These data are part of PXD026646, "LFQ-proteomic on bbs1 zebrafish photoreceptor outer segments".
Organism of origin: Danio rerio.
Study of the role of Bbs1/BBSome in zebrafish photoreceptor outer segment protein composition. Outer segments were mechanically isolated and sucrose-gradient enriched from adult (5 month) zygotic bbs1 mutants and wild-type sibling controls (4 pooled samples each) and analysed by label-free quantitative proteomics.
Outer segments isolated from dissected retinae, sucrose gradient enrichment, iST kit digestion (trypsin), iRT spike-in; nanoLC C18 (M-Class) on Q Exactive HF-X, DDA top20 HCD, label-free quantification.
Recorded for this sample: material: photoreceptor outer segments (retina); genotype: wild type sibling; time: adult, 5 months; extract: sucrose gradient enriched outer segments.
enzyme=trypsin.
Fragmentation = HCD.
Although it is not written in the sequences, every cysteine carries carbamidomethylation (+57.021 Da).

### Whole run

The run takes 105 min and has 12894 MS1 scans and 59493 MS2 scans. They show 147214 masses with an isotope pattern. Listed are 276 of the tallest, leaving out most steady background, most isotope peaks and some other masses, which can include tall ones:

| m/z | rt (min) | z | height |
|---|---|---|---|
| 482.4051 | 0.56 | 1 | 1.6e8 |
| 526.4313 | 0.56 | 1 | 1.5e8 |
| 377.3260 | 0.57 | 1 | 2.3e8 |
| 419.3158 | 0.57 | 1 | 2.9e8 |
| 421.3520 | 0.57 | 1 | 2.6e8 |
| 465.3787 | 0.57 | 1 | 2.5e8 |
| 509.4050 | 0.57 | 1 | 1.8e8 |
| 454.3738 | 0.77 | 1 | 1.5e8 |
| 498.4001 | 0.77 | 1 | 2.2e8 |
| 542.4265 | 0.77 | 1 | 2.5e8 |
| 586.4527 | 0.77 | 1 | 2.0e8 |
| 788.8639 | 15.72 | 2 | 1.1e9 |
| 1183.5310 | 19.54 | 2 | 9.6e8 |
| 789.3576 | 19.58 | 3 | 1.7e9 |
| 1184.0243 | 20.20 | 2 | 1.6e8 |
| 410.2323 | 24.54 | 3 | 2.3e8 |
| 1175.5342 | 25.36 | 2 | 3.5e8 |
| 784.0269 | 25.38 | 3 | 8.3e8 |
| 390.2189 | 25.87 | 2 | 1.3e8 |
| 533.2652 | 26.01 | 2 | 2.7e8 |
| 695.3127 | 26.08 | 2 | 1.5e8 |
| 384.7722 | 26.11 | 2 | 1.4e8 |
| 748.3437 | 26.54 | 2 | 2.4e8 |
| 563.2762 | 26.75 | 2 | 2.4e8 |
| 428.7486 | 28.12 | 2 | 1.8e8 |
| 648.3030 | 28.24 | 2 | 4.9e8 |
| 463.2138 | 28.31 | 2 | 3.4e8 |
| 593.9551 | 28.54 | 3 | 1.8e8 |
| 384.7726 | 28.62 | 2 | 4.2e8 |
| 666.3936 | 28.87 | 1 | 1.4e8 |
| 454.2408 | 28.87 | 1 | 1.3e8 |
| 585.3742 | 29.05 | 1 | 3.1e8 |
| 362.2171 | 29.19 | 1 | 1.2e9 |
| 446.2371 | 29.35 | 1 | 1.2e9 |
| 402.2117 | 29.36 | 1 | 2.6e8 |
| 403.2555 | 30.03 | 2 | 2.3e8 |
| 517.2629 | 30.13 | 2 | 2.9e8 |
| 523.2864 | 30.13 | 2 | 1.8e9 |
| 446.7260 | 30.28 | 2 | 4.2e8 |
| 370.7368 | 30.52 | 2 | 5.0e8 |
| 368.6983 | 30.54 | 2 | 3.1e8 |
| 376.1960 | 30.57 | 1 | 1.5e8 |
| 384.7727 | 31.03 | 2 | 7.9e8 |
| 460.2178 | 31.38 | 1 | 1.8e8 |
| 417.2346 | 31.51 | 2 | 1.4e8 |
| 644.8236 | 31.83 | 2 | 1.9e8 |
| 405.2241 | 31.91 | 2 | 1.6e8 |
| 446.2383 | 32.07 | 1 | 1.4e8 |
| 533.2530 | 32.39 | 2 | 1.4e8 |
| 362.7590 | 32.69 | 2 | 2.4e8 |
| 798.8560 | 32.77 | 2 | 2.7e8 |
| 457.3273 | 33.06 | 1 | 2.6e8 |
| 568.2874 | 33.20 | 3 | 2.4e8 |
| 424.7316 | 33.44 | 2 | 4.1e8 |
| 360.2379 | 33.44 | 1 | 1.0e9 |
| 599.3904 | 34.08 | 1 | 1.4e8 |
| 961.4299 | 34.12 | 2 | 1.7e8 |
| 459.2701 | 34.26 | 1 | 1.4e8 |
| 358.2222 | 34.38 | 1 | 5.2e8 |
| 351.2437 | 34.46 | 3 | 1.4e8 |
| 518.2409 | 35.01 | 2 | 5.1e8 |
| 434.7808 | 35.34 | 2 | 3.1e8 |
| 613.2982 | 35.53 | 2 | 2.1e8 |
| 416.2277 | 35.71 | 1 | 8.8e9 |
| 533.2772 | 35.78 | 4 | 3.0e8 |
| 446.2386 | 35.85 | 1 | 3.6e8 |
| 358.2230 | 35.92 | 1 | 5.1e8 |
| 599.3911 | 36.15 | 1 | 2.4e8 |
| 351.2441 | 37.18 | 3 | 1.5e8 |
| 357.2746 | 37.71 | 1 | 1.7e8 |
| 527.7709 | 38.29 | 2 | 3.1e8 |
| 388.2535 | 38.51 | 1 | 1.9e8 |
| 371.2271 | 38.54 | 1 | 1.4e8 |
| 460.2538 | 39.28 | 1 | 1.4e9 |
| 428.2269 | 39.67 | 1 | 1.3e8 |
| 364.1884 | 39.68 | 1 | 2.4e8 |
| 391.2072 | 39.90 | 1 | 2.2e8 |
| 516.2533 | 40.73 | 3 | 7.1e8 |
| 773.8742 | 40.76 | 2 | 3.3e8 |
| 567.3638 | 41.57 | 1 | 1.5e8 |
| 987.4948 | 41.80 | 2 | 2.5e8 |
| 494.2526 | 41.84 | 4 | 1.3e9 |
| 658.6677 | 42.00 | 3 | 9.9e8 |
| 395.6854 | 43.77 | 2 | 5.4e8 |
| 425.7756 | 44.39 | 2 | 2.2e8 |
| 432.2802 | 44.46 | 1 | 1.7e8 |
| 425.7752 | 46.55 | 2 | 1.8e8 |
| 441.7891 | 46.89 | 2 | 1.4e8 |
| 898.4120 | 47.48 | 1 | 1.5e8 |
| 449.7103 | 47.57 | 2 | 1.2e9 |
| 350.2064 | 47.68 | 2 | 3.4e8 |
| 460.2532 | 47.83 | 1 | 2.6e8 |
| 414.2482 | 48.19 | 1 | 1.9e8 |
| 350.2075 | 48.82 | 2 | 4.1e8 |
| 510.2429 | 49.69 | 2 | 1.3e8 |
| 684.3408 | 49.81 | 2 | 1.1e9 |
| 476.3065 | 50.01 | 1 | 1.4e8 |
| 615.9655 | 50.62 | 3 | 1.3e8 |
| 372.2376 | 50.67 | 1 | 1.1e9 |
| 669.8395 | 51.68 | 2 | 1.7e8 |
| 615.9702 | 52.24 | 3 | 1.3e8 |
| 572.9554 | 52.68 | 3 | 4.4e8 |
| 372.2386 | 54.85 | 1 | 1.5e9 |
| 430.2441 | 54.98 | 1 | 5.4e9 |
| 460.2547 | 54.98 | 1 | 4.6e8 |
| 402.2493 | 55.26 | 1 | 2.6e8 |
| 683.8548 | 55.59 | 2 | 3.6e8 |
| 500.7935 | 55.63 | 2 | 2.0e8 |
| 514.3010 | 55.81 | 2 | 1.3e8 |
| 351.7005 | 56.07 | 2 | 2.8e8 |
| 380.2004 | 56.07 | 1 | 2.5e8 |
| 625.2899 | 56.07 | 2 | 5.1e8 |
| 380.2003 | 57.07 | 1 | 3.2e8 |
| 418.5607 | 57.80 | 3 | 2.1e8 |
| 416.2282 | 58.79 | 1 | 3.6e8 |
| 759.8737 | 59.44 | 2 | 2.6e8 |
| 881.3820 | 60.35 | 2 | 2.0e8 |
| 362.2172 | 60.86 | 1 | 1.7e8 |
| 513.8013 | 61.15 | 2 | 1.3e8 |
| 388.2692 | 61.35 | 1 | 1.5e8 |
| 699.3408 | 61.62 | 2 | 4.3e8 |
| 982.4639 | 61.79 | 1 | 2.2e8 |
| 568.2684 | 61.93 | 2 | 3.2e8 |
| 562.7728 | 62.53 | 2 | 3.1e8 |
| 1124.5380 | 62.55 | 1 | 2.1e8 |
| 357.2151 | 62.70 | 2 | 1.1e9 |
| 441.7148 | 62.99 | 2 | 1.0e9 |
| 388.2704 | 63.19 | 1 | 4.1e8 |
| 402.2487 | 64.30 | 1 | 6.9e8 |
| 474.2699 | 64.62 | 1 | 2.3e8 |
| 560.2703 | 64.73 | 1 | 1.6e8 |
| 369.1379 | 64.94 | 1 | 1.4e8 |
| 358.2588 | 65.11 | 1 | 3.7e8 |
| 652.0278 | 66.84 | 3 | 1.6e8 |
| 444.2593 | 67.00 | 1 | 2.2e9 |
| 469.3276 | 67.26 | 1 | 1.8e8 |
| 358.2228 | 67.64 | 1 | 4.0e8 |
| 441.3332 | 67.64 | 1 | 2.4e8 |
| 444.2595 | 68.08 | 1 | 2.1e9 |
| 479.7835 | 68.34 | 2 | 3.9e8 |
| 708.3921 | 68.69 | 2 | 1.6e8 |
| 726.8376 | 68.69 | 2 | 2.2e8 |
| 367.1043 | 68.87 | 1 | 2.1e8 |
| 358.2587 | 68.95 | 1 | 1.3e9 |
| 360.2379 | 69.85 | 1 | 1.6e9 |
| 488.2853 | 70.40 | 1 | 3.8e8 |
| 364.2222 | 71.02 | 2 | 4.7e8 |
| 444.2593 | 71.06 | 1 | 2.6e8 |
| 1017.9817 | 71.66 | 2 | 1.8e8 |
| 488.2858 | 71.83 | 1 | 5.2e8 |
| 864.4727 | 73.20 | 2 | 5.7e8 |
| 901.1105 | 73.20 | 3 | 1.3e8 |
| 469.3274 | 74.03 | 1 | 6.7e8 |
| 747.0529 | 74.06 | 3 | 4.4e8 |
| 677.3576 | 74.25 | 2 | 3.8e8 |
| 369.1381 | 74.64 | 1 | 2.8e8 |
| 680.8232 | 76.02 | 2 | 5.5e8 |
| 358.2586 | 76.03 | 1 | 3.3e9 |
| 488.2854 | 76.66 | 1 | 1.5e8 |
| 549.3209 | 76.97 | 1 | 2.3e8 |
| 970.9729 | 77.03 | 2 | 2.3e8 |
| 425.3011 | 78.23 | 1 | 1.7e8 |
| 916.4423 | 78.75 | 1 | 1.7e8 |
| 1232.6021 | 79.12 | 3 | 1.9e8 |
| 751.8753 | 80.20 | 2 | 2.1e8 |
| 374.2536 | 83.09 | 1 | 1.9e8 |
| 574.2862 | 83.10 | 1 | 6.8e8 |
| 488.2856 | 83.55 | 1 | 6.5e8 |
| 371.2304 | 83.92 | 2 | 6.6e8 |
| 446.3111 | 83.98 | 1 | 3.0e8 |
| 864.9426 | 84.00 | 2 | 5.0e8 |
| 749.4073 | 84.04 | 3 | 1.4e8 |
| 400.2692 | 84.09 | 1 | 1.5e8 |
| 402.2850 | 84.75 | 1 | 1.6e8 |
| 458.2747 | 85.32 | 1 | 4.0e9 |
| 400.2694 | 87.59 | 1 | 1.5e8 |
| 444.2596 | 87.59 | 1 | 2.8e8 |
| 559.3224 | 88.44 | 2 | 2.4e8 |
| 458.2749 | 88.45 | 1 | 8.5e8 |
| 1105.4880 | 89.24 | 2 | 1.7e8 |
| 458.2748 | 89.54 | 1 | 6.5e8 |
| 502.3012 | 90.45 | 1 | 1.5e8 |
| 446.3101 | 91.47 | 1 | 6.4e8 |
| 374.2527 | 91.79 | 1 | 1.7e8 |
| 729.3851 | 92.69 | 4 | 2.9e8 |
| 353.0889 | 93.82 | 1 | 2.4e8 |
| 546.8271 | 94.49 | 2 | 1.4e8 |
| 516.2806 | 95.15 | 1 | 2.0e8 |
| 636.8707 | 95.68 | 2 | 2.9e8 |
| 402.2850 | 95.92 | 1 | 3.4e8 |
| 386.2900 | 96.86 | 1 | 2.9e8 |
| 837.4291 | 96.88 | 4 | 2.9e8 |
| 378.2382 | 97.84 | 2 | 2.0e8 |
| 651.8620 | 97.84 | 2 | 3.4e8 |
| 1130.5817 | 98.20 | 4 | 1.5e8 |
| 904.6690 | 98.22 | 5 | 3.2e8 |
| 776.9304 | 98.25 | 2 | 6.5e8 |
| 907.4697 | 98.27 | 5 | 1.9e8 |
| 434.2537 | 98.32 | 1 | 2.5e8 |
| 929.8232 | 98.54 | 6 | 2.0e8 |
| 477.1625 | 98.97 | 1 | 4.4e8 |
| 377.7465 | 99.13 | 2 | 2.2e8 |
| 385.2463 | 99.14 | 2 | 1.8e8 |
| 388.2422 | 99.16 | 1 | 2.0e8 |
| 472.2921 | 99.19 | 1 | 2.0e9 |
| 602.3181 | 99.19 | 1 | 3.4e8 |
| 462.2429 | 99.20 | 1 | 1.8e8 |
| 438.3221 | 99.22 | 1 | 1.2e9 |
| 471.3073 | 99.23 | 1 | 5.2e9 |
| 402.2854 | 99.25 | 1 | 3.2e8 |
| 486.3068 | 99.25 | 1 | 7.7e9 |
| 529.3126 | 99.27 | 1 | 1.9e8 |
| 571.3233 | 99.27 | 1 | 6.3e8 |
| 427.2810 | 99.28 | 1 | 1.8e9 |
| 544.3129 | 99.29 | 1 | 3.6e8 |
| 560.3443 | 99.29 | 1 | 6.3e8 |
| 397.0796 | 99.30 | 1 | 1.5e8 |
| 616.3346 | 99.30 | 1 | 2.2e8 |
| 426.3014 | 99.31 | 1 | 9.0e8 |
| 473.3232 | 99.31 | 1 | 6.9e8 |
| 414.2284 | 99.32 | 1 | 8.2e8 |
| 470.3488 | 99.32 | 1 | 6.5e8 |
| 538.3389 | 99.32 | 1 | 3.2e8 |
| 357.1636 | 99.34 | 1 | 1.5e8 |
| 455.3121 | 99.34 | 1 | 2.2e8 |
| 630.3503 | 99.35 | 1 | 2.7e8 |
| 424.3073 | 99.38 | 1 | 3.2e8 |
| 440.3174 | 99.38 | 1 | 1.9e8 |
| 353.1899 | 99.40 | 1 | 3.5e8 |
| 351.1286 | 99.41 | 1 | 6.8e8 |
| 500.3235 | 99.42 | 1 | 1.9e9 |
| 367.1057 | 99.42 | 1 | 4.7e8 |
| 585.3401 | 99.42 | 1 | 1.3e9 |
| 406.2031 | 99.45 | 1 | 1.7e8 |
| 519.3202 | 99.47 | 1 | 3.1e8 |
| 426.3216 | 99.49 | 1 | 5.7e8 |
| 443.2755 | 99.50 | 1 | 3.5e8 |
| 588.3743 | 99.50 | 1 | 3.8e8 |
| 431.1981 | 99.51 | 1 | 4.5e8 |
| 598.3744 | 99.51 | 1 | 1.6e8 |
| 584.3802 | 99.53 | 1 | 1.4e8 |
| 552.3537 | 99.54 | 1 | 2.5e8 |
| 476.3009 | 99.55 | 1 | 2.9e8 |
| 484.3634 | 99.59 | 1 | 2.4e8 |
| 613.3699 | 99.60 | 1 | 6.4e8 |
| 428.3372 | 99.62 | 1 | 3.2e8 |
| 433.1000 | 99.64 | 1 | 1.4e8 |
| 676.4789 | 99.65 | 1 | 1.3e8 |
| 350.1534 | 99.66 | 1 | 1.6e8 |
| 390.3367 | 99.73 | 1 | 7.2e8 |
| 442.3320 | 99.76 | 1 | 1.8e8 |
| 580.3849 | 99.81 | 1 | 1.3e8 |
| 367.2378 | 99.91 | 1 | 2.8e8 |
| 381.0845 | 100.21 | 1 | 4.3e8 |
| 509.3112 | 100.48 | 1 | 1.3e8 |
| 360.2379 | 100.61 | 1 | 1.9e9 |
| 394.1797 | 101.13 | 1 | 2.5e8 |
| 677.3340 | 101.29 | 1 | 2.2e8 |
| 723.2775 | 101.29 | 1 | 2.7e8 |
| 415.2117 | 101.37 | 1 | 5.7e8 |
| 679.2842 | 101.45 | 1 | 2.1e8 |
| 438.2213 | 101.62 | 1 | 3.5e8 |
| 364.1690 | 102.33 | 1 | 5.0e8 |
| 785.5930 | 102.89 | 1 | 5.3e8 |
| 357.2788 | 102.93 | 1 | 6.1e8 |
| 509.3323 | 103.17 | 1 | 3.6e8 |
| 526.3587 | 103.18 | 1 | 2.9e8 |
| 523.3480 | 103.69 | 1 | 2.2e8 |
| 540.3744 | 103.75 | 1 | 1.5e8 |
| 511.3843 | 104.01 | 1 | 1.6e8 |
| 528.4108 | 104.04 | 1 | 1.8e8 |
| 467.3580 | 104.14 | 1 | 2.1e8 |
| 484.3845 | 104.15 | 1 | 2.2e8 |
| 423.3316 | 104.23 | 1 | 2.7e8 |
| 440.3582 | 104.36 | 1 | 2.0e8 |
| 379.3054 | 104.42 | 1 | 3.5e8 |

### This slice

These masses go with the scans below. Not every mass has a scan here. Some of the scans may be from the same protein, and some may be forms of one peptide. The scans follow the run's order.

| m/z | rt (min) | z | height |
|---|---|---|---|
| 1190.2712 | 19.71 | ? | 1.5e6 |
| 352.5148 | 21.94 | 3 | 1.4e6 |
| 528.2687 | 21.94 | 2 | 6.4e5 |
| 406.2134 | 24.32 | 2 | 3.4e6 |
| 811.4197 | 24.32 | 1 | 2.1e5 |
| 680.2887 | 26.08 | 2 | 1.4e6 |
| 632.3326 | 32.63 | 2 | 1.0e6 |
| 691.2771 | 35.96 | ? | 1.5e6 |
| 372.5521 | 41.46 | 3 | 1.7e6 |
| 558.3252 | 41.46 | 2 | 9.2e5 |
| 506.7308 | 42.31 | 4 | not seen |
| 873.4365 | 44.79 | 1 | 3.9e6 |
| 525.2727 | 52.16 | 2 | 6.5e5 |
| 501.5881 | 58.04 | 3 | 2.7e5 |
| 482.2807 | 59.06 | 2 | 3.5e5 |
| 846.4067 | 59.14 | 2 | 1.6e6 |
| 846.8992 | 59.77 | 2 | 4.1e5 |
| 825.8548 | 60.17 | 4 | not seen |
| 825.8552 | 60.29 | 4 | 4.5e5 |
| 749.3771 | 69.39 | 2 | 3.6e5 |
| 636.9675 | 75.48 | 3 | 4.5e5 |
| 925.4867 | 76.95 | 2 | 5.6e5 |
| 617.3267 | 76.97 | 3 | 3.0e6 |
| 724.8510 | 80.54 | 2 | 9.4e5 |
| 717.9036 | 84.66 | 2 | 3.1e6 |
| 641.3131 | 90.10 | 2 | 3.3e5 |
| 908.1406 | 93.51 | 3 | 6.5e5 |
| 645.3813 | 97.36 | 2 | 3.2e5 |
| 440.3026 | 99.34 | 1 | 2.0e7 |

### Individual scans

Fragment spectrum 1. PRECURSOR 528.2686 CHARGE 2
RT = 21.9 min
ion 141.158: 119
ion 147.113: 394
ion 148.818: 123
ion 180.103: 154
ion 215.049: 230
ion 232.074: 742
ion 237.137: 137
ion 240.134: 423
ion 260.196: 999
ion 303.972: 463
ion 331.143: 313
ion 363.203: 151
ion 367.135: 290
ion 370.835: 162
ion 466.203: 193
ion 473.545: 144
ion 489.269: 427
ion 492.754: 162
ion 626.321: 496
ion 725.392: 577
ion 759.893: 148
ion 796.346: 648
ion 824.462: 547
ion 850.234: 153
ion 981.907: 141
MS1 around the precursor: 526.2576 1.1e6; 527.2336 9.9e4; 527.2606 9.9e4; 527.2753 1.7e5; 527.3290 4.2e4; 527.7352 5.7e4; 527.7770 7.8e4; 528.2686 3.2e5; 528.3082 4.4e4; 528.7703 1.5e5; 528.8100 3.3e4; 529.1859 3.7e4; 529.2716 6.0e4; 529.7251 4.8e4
Possible identities:
  ACVVHGGDLK [0.99]
From: Sodium/potassium-transporting ATPase subunit alpha-1b isoform X1 (atp1a1b, A0AC58GEZ4)
Peak assignments: 147.113 y1 | 260.196 y2 | 489.269 y5 | 626.321 y6 | 725.392 y7 | 363.203 y7^2 | 824.462 y8 | 492.754 y9^2 | 232.074 b2 | 331.143 b3 | 796.346 b8 | 237.137 int. VH | 367.135 int. HGGD

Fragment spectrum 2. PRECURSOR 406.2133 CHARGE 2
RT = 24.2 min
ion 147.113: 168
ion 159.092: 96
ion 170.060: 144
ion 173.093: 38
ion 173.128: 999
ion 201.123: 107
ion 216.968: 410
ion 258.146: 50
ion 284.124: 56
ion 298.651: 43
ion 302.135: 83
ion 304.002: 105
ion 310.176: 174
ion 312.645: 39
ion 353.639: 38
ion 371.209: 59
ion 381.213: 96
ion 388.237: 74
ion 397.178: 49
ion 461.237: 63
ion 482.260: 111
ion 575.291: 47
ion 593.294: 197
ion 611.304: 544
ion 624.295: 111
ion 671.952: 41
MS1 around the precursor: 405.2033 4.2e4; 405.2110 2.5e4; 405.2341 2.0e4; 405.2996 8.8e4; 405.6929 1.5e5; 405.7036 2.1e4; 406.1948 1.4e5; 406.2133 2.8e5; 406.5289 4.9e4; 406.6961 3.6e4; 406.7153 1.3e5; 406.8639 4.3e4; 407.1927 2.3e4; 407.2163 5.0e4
Possible identities:
  SIETAYK [0.95]
From: NADH dehydrogenase [ubiquinone] 1 alpha subcomplex subunit 10, mitochondrial (ndufa10, Q6PBM0)
Peak assignments: 147.113 y1 | 310.176 y2 | 381.213 y3 | 482.260 y4 | 611.304 y5 | 201.123 b2 | 593.294 y5-H2O | 173.128 a2 | 173.093 int. TA | 284.124 int. ETA-H2O | 302.135 int. ETA

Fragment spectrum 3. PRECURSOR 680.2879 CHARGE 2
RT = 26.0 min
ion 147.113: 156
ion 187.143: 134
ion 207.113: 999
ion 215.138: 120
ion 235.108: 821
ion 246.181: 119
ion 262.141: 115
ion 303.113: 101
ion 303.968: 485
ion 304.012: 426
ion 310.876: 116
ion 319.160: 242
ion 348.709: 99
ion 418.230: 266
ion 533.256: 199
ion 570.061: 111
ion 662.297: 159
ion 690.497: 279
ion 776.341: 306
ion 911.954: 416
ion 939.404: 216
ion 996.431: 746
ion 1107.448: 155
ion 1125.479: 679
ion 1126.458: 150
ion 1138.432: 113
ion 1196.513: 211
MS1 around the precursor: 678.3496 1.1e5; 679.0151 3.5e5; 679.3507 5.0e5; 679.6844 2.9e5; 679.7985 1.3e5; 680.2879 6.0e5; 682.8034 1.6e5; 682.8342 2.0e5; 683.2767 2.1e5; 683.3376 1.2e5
Possible identities:
  YAEGYNEDVGDK [0.99]
From: NADH dehydrogenase [ubiquinone] 1 alpha subcomplex subunit 10, mitochondrial (ndufa10, Q6PBM0)
Peak assignments: 147.113 y1 | 262.141 y2 | 319.160 y3 | 418.230 y4 | 533.256 y5 | 662.297 y6 | 776.341 y7 | 939.404 y8 | 996.431 y9 | 1125.479 y10 | 1196.513 y11 | 235.108 b2 | 1107.448 y10-H2O | 207.113 a2

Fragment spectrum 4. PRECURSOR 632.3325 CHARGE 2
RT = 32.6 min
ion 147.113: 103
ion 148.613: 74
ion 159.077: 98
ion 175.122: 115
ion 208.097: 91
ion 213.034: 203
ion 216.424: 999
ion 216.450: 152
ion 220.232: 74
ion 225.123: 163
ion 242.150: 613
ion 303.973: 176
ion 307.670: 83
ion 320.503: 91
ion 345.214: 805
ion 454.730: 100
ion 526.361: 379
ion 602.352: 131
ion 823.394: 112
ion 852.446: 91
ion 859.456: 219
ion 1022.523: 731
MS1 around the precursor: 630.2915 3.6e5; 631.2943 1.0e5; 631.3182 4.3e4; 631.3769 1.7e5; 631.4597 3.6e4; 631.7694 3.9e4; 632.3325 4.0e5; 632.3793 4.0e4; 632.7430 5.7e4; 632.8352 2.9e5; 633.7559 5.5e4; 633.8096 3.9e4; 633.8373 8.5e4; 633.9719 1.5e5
Possible identities:
  LQYEQTGVPTK [0.99]
From: COX assembly mitochondrial protein (cmc1, A0A2R8Q586)
Peak assignments: 147.113 y1 | 345.214 y3 | 602.352 y6 | 859.456 y8 | 1022.523 y9 | 242.150 b2 | 225.123 b2-NH3 | 159.077 int. TG

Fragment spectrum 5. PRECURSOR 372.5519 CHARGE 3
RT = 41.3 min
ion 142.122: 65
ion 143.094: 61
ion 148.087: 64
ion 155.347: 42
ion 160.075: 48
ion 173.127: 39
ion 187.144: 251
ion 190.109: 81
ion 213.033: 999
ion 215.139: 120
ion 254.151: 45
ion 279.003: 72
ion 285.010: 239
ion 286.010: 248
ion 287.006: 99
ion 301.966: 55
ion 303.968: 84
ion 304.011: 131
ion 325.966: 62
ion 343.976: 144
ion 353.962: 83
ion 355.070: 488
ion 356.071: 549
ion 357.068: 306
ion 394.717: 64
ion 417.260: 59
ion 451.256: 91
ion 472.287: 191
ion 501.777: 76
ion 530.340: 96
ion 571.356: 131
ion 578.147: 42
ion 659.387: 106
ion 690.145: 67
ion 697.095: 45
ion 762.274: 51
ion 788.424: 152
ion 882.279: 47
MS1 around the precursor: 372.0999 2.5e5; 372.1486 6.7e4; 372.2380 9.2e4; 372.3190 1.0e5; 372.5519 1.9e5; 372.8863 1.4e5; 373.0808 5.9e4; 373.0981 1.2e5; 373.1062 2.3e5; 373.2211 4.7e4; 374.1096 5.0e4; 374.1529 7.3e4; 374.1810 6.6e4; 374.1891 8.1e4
Possible identities:
  LTLEELNRK [0.99]
From: Sodium/potassium-transporting ATPase subunit alpha-1b isoform X1 (atp1a1b, A0AC58GEZ4)
Peak assignments: 417.260 y3 | 530.340 y4 | 659.387 y5 | 788.424 y6 | 394.717 y6^2 | 451.256 y7^2 | 501.777 y8^2 | 215.139 b2 | 187.144 a2

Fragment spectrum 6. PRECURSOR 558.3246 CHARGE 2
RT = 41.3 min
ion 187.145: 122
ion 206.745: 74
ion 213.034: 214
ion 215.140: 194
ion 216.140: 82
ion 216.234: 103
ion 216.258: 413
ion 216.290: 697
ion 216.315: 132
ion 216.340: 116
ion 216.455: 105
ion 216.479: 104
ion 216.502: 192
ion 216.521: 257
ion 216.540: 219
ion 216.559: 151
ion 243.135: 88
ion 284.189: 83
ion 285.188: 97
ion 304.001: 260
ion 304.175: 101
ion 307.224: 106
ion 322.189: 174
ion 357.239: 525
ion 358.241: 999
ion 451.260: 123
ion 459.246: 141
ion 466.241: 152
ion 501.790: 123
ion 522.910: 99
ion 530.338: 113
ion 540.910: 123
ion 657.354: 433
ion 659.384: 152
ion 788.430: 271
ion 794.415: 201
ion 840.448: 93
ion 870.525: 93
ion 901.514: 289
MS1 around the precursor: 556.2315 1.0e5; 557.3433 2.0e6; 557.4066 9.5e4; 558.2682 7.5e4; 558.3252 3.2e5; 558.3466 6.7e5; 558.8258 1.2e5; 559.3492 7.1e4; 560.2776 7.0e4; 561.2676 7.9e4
Same neutral mass as scan 5, at another charge and at about the same time. Recurring here: scan 5's b2, y4, y5, y6 and y7^2.
Possible identities:
  LTLEELNRK [0.99]
From: Sodium/potassium-transporting ATPase subunit alpha-1b isoform X1 (atp1a1b, A0AC58GEZ4)
Peak assignments: 530.338 y4 | 659.384 y5 | 788.430 y6 | 901.514 y7 | 451.260 y7^2 | 215.140 b2 | 187.145 a2

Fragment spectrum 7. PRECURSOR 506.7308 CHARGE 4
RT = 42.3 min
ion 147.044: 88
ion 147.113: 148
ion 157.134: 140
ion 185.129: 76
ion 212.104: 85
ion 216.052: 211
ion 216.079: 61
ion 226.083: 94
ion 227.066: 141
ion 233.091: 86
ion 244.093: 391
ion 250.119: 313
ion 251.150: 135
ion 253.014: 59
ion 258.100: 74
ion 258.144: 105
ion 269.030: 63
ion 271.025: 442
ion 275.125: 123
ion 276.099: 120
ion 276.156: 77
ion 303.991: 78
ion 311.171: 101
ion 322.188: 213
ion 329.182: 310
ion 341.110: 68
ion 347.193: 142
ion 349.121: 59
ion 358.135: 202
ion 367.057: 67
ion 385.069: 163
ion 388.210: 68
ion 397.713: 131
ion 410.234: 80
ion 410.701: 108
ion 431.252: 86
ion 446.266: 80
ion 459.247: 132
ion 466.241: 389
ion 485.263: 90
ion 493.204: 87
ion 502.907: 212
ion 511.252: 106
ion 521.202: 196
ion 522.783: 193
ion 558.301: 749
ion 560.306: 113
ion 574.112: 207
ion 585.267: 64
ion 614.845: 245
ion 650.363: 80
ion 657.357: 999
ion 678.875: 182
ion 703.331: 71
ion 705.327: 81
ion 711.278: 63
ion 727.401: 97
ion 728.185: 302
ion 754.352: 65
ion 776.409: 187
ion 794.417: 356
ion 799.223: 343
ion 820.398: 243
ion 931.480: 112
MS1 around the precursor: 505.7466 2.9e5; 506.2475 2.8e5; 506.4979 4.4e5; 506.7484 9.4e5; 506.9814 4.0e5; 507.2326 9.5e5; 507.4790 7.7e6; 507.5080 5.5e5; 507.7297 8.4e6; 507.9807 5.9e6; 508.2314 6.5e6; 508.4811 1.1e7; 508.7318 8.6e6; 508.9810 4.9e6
Possible identities: none found

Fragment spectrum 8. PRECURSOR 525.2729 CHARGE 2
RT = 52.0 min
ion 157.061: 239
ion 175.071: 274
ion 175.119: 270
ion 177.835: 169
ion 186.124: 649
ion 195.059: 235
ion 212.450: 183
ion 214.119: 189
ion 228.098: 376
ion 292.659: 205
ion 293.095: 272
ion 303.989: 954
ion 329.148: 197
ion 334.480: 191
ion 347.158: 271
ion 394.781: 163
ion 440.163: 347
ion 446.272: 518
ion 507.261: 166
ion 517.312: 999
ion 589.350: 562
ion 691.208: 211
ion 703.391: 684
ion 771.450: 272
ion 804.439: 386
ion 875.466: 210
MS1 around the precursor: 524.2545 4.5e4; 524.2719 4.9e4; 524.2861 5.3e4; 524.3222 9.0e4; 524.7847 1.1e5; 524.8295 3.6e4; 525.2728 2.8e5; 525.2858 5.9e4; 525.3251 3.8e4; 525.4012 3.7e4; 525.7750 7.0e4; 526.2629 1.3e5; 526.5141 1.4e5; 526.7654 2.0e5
Possible identities:
  SSATWASLAR [0.98]
From: Sodium/potassium-transporting ATPase subunit alpha-1b isoform X1 (atp1a1b, A0AC58GEZ4)
Peak assignments: 175.119 y1 | 446.272 y4 | 517.312 y5 | 703.391 y6 | 804.439 y7 | 875.466 y8 | 175.071 b2 | 347.158 b4 | 157.061 b2-H2O | 228.098 b3-H2O | 329.148 b4-H2O

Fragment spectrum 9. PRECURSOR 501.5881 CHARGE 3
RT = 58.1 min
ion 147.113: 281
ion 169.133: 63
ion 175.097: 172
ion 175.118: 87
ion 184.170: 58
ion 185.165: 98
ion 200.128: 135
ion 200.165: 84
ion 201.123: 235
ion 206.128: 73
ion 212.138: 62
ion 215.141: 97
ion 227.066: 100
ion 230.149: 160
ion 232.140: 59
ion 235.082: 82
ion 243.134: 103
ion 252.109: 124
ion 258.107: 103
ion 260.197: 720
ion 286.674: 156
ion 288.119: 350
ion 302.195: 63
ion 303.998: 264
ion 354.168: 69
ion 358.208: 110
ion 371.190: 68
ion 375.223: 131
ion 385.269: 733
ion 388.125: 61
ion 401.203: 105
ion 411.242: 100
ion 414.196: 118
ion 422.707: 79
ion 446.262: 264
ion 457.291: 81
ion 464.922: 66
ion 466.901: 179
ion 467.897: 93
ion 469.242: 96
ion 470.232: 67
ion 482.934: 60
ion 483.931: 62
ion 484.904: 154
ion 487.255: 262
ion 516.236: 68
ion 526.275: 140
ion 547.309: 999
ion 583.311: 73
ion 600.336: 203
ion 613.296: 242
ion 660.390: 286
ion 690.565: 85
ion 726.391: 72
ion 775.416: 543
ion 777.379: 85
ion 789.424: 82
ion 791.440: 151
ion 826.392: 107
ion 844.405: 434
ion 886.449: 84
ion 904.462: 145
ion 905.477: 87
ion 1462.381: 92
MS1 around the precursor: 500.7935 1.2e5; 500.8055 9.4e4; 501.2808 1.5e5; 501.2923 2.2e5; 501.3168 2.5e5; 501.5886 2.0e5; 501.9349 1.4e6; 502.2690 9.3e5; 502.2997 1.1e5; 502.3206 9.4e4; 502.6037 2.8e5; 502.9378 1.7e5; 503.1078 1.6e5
Possible identities:
  NHPWLELSDVHR [0.80]
From: Polymerase delta-interacting protein 2 (poldip2, Q6TGW1), if the peptide is right
Peak assignments: 175.118 y1 | 411.242 y3 | 206.128 y3^2 | 526.275 y4 | 613.296 y5 | 726.391 y6 | 252.109 b2 | 777.379 b6 | 235.082 b2-NH3

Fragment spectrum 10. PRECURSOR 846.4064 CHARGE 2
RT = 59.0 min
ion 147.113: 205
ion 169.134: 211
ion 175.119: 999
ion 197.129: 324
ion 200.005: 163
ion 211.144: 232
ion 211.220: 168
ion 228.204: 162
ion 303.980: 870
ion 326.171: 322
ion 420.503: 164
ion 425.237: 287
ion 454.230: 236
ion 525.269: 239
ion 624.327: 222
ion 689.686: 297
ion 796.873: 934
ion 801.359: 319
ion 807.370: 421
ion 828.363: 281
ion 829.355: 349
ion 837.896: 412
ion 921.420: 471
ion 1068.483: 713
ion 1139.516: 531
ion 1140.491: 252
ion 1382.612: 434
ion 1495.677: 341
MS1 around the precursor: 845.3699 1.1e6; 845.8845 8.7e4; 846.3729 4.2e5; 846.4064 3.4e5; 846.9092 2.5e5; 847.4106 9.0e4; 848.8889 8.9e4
Possible identities:
  VPLDQAFNGNCSLEK [0.99]
From: NADH dehydrogenase [ubiquinone] 1 alpha subcomplex subunit 10, mitochondrial (ndufa10, Q6PBM0)
Peak assignments: 147.113 y1 | 807.370 y7 | 921.420 y8 | 1068.483 y9 | 1139.516 y10 | 1382.612 y12 | 1495.677 y13 | 796.873 y14^2 | 197.129 b2 | 425.237 b4 | 624.327 b6 | 169.134 a2 | 837.896 prec-NH3^2 | 211.144 int. PL | 326.171 int. PLD | 454.230 int. PLDQ | 525.269 int. PLDQA

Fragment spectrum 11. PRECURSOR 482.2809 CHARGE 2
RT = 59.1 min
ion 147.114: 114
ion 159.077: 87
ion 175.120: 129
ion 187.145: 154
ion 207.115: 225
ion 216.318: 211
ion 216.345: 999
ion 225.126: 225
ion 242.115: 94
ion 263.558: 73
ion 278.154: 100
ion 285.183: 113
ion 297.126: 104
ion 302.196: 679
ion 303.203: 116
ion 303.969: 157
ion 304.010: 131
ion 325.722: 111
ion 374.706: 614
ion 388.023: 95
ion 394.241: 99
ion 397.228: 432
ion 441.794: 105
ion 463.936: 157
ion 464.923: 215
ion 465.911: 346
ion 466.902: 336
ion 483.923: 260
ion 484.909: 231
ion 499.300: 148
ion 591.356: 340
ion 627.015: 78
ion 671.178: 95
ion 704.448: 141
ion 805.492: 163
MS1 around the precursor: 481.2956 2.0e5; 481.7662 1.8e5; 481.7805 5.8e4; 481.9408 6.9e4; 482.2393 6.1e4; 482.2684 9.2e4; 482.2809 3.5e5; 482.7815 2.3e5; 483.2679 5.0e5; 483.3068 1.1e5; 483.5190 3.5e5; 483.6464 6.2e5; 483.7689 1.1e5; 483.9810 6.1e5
Possible identities:
  GTTITLVMK [0.90]
From: Endoplasmin (hsp90b1, Q7T3L3)
Peak assignments: 147.114 y1 | 278.154 y2 | 591.356 y5 | 704.448 y6 | 805.492 y7 | 159.077 b2 | 394.241 y7-H2O^2 | 242.115 b3-H2O

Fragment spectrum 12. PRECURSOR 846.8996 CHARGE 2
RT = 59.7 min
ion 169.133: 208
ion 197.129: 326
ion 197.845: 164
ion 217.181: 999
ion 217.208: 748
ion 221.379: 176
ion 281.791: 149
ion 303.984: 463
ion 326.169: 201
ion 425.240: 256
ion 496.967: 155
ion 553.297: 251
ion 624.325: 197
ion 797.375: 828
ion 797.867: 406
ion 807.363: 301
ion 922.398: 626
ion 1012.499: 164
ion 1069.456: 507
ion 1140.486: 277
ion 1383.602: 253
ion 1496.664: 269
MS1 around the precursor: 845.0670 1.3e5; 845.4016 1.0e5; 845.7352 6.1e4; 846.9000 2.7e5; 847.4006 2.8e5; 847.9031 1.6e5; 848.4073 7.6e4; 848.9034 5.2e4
Against scan 10, this peptide measures about 0.99 Da heavier. Shared peaks include scan 10's b2, b4, b6 and y7. Shifted by that mass: that scan's y8 to 922.398, y9 to 1069.456, y10 to 1140.486, y12 to 1383.602, y13 to 1496.664.
Possible identities:
  VPLDQAFN(deam)GNCSLEK [0.98]
From: NADH dehydrogenase [ubiquinone] 1 alpha subcomplex subunit 10, mitochondrial (ndufa10, Q6PBM0)
Peak assignments: 807.363 y7 | 922.398 y8 | 1069.456 y9 | 1140.486 y10 | 1383.602 y12 | 1496.664 y13 | 797.375 y14^2 | 197.129 b2 | 425.240 b4 | 553.297 b5 | 624.325 b6 | 169.133 a2 | 326.169 int. PLD

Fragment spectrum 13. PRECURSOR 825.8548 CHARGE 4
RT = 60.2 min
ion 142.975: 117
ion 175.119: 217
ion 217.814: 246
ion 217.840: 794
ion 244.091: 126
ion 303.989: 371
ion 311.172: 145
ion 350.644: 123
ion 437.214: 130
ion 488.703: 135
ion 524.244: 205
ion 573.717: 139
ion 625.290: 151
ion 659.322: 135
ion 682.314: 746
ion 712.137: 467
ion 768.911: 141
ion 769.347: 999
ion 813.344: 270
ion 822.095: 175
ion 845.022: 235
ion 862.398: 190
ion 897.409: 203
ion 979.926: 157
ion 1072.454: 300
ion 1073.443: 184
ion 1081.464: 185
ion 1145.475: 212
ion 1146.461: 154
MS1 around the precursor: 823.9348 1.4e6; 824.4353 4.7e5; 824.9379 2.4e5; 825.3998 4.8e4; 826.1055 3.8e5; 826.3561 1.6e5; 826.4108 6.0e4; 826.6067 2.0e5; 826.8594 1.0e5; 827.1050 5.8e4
Possible identities:
  M(ox)TVAHM(ox)WFDNQIHEADTTENQSGTSFDR [0.90]
From: Sodium/potassium-transporting ATPase subunit alpha-1b isoform X1 (atp1a1b, A0AC58GEZ4)
Peak assignments: 175.119 y1 | 437.214 y3 | 524.244 y4 | 625.290 y5 | 682.314 y6 | 769.347 y7 | 897.409 y8 | 979.926 b16^2 | 1145.475 b19^2 | 813.344 b13-H2O^2 | 1072.454 b18-NH3^2 | 244.091 int. EN

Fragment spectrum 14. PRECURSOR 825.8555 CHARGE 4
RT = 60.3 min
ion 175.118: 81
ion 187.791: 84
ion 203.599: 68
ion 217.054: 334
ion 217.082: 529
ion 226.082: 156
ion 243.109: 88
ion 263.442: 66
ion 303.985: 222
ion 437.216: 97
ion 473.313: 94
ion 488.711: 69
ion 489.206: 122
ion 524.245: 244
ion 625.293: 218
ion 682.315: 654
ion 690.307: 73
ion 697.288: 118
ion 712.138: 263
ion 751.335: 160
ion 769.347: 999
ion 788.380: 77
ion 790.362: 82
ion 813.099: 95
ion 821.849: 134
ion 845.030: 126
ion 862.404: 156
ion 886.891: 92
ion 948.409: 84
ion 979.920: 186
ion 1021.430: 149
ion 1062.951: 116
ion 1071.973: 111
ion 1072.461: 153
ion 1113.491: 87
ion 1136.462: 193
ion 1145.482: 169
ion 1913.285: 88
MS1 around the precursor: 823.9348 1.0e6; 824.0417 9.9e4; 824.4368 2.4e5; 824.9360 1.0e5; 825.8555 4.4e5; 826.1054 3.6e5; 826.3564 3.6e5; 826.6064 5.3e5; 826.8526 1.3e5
The same precursor as scan 13 and at about the same time. Shared peaks include that scan's b16^2, b19^2, y1, y3, y4, y5, y6 and y7.
Possible identities:
  M(ox)TVAHM(ox)WFDNQIHEADTTENQSGTSFDR [0.90]
From: Sodium/potassium-transporting ATPase subunit alpha-1b isoform X1 (atp1a1b, A0AC58GEZ4)
Peak assignments: 175.118 y1 | 437.216 y3 | 524.245 y4 | 625.293 y5 | 682.315 y6 | 769.347 y7 | 697.288 b11^2 | 886.891 b14^2 | 979.920 b16^2 | 1145.482 b19^2 | 751.335 y7-H2O | 1021.430 b17-H2O^2 | 1072.461 b18-NH3^2 | 1136.462 b19-H2O^2 | 217.082 int. DT | 243.109 int. NQ

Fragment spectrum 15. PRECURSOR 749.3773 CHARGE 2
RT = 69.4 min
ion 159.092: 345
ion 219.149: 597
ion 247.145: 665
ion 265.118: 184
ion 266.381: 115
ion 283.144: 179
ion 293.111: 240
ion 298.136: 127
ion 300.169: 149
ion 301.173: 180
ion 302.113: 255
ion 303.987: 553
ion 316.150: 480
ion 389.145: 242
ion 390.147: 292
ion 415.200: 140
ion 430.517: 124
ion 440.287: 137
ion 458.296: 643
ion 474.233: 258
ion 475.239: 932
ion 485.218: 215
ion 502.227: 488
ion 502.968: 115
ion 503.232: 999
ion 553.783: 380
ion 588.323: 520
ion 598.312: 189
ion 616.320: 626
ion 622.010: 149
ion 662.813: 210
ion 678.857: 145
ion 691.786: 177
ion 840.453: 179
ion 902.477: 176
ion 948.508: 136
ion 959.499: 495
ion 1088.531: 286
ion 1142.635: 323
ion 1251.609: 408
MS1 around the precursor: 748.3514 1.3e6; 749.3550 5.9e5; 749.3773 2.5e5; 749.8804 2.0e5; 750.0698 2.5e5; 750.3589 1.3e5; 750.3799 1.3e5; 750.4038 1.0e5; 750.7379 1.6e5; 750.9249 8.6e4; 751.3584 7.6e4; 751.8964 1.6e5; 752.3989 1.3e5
Possible identities:
  VFYEGTDLDPTLK [0.90]
From: Cytochrome c oxidase assembly protein COX20, mitochondrial (cox20, Q6DH88)
Peak assignments: 458.296 y4 | 902.477 y8 | 959.499 y9 | 1088.531 y10 | 1251.609 y11 | 247.145 b2 | 440.287 y4-H2O | 219.149 a2

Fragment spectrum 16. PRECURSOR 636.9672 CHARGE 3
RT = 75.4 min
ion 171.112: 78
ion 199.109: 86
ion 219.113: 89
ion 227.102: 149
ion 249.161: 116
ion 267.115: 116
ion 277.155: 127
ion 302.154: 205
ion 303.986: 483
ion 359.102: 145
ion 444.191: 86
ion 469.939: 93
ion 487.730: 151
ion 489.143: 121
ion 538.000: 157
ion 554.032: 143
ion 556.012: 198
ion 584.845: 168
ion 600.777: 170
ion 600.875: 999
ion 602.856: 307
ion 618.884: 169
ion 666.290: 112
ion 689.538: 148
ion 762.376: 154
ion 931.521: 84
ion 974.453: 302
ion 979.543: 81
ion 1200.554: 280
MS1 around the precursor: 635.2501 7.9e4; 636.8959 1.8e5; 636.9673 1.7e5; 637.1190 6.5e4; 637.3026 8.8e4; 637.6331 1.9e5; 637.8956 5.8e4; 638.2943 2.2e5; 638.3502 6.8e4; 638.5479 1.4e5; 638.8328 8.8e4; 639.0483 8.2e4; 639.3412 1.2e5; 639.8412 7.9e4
Possible identities:
  LGMLYMPEPDTHYVDK [0.90]
From: NADH dehydrogenase [ubiquinone] 1 alpha subcomplex subunit 10, mitochondrial (ndufa10, Q6PBM0)
Peak assignments: 762.376 y6 | 974.453 y8 | 487.730 y8^2 | 1200.554 y10 | 600.777 y10^2 | 666.290 y11^2 | 171.112 b2 | 302.154 b3

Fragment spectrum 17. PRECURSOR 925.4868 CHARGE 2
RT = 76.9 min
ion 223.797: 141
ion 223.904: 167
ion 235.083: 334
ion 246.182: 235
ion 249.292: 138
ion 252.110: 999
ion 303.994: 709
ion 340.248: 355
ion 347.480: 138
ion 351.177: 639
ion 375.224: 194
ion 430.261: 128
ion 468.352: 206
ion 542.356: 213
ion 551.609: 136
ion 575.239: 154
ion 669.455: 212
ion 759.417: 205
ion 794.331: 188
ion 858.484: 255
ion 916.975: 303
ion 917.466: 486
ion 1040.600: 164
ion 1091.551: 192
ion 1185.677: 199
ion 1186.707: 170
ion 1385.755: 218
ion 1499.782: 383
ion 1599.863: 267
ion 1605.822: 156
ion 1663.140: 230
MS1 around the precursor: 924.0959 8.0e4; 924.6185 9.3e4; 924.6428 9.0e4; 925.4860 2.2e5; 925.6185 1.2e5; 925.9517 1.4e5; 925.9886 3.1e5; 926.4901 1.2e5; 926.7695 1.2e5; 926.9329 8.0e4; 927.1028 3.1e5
Possible identities:
  NHVNAEEVVVGDLVEVK [0.99]
From: Sodium/potassium-transporting ATPase subunit alpha-1b isoform X1 (atp1a1b, A0AC58GEZ4)
Peak assignments: 246.182 y2 | 375.224 y3 | 759.417 y7 | 858.484 y8 | 1185.677 y11 | 1385.755 y13 | 1499.782 y14 | 252.110 b2 | 351.177 b3 | 794.331 b7 | 1091.551 b10 | 235.083 b2-NH3 | 916.975 prec-NH3^2

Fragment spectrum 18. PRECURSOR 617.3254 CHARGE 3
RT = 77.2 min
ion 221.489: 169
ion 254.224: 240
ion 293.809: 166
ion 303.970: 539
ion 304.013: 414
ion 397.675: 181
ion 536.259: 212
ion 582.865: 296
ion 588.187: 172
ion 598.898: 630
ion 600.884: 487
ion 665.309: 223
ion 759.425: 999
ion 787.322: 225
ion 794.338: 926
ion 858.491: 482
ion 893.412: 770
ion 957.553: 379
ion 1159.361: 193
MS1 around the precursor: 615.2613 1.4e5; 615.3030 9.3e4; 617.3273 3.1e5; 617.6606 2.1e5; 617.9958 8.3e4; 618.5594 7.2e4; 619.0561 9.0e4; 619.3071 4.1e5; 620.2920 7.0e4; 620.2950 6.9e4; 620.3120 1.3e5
The same neutral mass as scan 17, at another charge and at about the same time. The peaks in common include scan 17's b7, y7 and y8.
Possible identities:
  NHVNAEEVVVGDLVEVK [0.90]
From: Sodium/potassium-transporting ATPase subunit alpha-1b isoform X1 (atp1a1b, A0AC58GEZ4)
Peak assignments: 759.425 y7 | 858.491 y8 | 957.553 y9 | 536.259 b5 | 665.309 b6 | 794.338 b7 | 397.675 b7^2 | 893.412 b8

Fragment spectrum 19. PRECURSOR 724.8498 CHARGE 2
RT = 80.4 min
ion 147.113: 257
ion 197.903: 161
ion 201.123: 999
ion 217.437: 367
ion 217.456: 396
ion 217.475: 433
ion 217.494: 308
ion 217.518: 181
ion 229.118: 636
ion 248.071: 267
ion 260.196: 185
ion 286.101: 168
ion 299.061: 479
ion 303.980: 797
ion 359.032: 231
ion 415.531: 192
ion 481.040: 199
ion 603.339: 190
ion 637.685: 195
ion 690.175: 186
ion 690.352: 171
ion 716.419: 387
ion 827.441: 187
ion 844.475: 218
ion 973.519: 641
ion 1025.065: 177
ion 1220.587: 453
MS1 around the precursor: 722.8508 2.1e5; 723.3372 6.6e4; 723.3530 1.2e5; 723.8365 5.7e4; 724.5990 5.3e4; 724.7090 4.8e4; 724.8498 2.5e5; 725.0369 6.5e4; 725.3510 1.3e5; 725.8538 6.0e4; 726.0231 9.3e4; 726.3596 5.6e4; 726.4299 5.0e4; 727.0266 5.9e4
Possible identities:
  DLSCEQLDDILK [0.99]
From: Sodium/potassium-transporting ATPase subunit alpha-1b isoform X1 (atp1a1b, A0AC58GEZ4)
Peak assignments: 147.113 y1 | 260.196 y2 | 603.339 y5 | 716.419 y6 | 844.475 y7 | 973.519 y8 | 1220.587 y10 | 229.118 b2 | 827.441 y7-NH3 | 201.123 a2 | 248.071 int. SC

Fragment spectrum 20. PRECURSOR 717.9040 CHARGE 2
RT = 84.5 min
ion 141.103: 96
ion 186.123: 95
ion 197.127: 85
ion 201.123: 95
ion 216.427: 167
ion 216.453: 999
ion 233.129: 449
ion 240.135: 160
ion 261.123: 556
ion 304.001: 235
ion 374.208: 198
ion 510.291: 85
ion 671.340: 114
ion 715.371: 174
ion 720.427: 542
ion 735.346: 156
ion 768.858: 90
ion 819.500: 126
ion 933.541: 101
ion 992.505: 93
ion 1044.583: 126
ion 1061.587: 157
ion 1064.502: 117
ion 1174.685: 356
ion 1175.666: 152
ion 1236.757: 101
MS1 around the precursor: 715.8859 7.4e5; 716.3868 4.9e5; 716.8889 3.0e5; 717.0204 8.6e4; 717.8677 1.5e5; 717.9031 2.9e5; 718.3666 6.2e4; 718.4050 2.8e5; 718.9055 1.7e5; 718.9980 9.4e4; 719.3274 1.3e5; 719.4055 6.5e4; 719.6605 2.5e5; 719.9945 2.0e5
Possible identities:
  PYLQNVPLSYLK [0.99]
From: NADH dehydrogenase [ubiquinone] 1 alpha subcomplex subunit 10, mitochondrial (ndufa10, Q6PBM0)
Peak assignments: 510.291 y4 | 720.427 y6 | 819.500 y7 | 933.541 y8 | 1061.587 y9 | 1174.685 y10 | 261.123 b2 | 374.208 b3 | 715.371 b6 | 1044.583 y9-NH3 | 233.129 a2 | 197.127 int. VP | 201.123 int. LS

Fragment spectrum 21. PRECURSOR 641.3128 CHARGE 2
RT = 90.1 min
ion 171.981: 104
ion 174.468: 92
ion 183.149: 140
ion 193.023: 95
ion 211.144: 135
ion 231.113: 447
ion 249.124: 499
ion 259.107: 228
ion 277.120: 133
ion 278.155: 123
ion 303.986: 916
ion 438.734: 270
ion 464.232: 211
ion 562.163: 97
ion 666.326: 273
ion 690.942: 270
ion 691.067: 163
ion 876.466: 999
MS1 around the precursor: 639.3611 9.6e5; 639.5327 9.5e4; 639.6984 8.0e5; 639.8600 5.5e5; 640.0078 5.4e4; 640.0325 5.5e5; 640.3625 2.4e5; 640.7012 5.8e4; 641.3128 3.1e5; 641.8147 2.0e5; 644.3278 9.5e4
Possible identities:
  EFEPLTTWMK [0.99]
From: Endoplasmin (hsp90b1, Q7T3L3)
Peak assignments: 278.155 y2 | 464.232 y3 | 666.326 y5 | 876.466 y7 | 438.734 y7^2 | 277.120 b2 | 259.107 b2-H2O | 249.124 a2 | 183.149 int. PL-CO | 211.144 int. PL

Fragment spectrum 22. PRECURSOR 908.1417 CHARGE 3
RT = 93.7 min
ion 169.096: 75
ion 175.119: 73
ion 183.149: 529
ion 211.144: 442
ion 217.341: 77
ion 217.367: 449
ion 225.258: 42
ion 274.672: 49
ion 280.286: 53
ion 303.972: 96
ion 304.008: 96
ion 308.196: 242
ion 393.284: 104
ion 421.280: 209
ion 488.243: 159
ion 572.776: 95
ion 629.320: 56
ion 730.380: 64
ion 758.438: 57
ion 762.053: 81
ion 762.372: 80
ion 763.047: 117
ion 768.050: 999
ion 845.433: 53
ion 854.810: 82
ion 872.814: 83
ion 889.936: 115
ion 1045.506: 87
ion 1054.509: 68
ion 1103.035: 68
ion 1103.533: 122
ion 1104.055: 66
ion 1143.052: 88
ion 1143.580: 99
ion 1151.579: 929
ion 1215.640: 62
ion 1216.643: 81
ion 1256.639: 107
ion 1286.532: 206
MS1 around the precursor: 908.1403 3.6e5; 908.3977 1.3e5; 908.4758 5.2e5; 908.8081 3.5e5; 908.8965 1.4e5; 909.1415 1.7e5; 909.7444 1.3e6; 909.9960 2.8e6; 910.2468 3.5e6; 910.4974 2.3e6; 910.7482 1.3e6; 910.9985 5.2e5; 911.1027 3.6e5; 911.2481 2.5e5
Possible identities: none found

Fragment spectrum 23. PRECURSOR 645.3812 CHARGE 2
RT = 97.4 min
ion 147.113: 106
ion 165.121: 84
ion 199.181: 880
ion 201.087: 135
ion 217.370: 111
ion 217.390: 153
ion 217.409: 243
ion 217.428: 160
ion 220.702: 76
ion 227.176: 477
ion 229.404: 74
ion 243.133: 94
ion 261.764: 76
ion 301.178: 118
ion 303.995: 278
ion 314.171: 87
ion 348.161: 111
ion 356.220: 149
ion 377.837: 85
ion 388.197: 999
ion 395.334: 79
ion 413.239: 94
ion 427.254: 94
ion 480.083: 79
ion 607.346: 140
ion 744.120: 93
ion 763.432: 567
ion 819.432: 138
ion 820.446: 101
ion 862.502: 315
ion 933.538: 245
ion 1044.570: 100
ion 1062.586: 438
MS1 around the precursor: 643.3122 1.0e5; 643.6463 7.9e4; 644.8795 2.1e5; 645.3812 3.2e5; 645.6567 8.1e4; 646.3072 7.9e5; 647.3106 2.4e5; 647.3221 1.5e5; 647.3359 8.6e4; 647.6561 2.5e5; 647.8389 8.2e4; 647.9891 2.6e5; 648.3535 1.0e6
Possible identities:
  ILEAVGVFEALK as its M+1 isotope [0.99]
From: Polymerase delta-interacting protein 2 (poldip2, Q6TGW1)
Peak assignments: 147.113 y1 | 607.346 y5 | 763.432 y7 | 862.502 y8 | 933.538 y9 | 1062.586 y10 | 227.176 b2 | 356.220 b3 | 427.254 b4 | 1044.570 y10-H2O | 199.181 a2 | 201.087 int. EA | 243.133 int. LE | 314.171 int. LEA | 413.239 int. LEAV

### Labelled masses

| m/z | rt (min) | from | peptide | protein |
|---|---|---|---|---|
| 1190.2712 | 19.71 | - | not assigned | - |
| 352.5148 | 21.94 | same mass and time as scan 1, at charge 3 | ACVVHGGDLK | atp1a1b |
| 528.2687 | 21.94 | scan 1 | ACVVHGGDLK | atp1a1b |
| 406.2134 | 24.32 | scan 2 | SIETAYK | ndufa10 |
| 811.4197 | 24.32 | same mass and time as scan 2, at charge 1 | SIETAYK | ndufa10 |
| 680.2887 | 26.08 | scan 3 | YAEGYNEDVGDK | ndufa10 |
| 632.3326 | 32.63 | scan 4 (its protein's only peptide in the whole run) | LQYEQTGVPTK | cmc1 (rests on one peptide) |
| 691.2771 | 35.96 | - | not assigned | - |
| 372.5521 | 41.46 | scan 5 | LTLEELNRK | atp1a1b |
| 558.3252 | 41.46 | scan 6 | LTLEELNRK | atp1a1b |
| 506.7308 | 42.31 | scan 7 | not assigned | - |
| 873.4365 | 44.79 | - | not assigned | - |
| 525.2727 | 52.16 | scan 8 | SSATWASLAR | atp1a1b |
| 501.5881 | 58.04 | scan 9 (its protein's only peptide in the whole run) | NHPWLELSDVHR (uncertain) | poldip2, if the peptide is right (rests on one peptide) |
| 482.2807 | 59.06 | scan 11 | GTTITLVMK | hsp90b1 |
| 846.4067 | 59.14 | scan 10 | VPLDQAFNGNCSLEK | ndufa10 |
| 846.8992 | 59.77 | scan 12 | VPLDQAFN(deam)GNCSLEK | ndufa10 |
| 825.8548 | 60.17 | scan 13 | M(ox)TVAHM(ox)WFDNQIHEADTTENQSGTSFDR | atp1a1b |
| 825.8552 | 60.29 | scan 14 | M(ox)TVAHM(ox)WFDNQIHEADTTENQSGTSFDR | atp1a1b |
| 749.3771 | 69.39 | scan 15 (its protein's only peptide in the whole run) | VFYEGTDLDPTLK | cox20 (rests on one peptide) |
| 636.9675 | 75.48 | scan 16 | LGMLYMPEPDTHYVDK | ndufa10 |
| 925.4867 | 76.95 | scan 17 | NHVNAEEVVVGDLVEVK | atp1a1b |
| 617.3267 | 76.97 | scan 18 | NHVNAEEVVVGDLVEVK | atp1a1b |
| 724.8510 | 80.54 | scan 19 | DLSCEQLDDILK | atp1a1b |
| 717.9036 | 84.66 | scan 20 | PYLQNVPLSYLK | ndufa10 |
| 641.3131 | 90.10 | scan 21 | EFEPLTTWMK | hsp90b1 |
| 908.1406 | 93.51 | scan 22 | not assigned | - |
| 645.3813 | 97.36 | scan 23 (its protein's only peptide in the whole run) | ILEAVGVFEALK as its M+1 isotope | poldip2 (rests on one peptide) |
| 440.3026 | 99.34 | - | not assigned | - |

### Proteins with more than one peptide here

- Scans 1, 5, 6, 8, 13, 14, 17, 18 and 19: 6 peptides of Sodium/potassium-transporting ATPase subunit alpha-1b isoform X1 (atp1a1b, A0AC58GEZ4). These scans cover residues 47-55, 179-195, 387-424 and 664-685 of its 1025 residues.
- Scans 2, 3, 10, 12, 16 and 20: 5 peptides of NADH dehydrogenase [ubiquinone] 1 alpha subcomplex subunit 10, mitochondrial (ndufa10, Q6PBM0). These scans cover residues 81-96, 102-116, 224-242 and 339-350 of its 355 residues.
- Scans 11 and 21: 2 peptides of Endoplasmin (hsp90b1, Q7T3L3). These scans cover residues 244-252 and 614-623 of its 793 residues.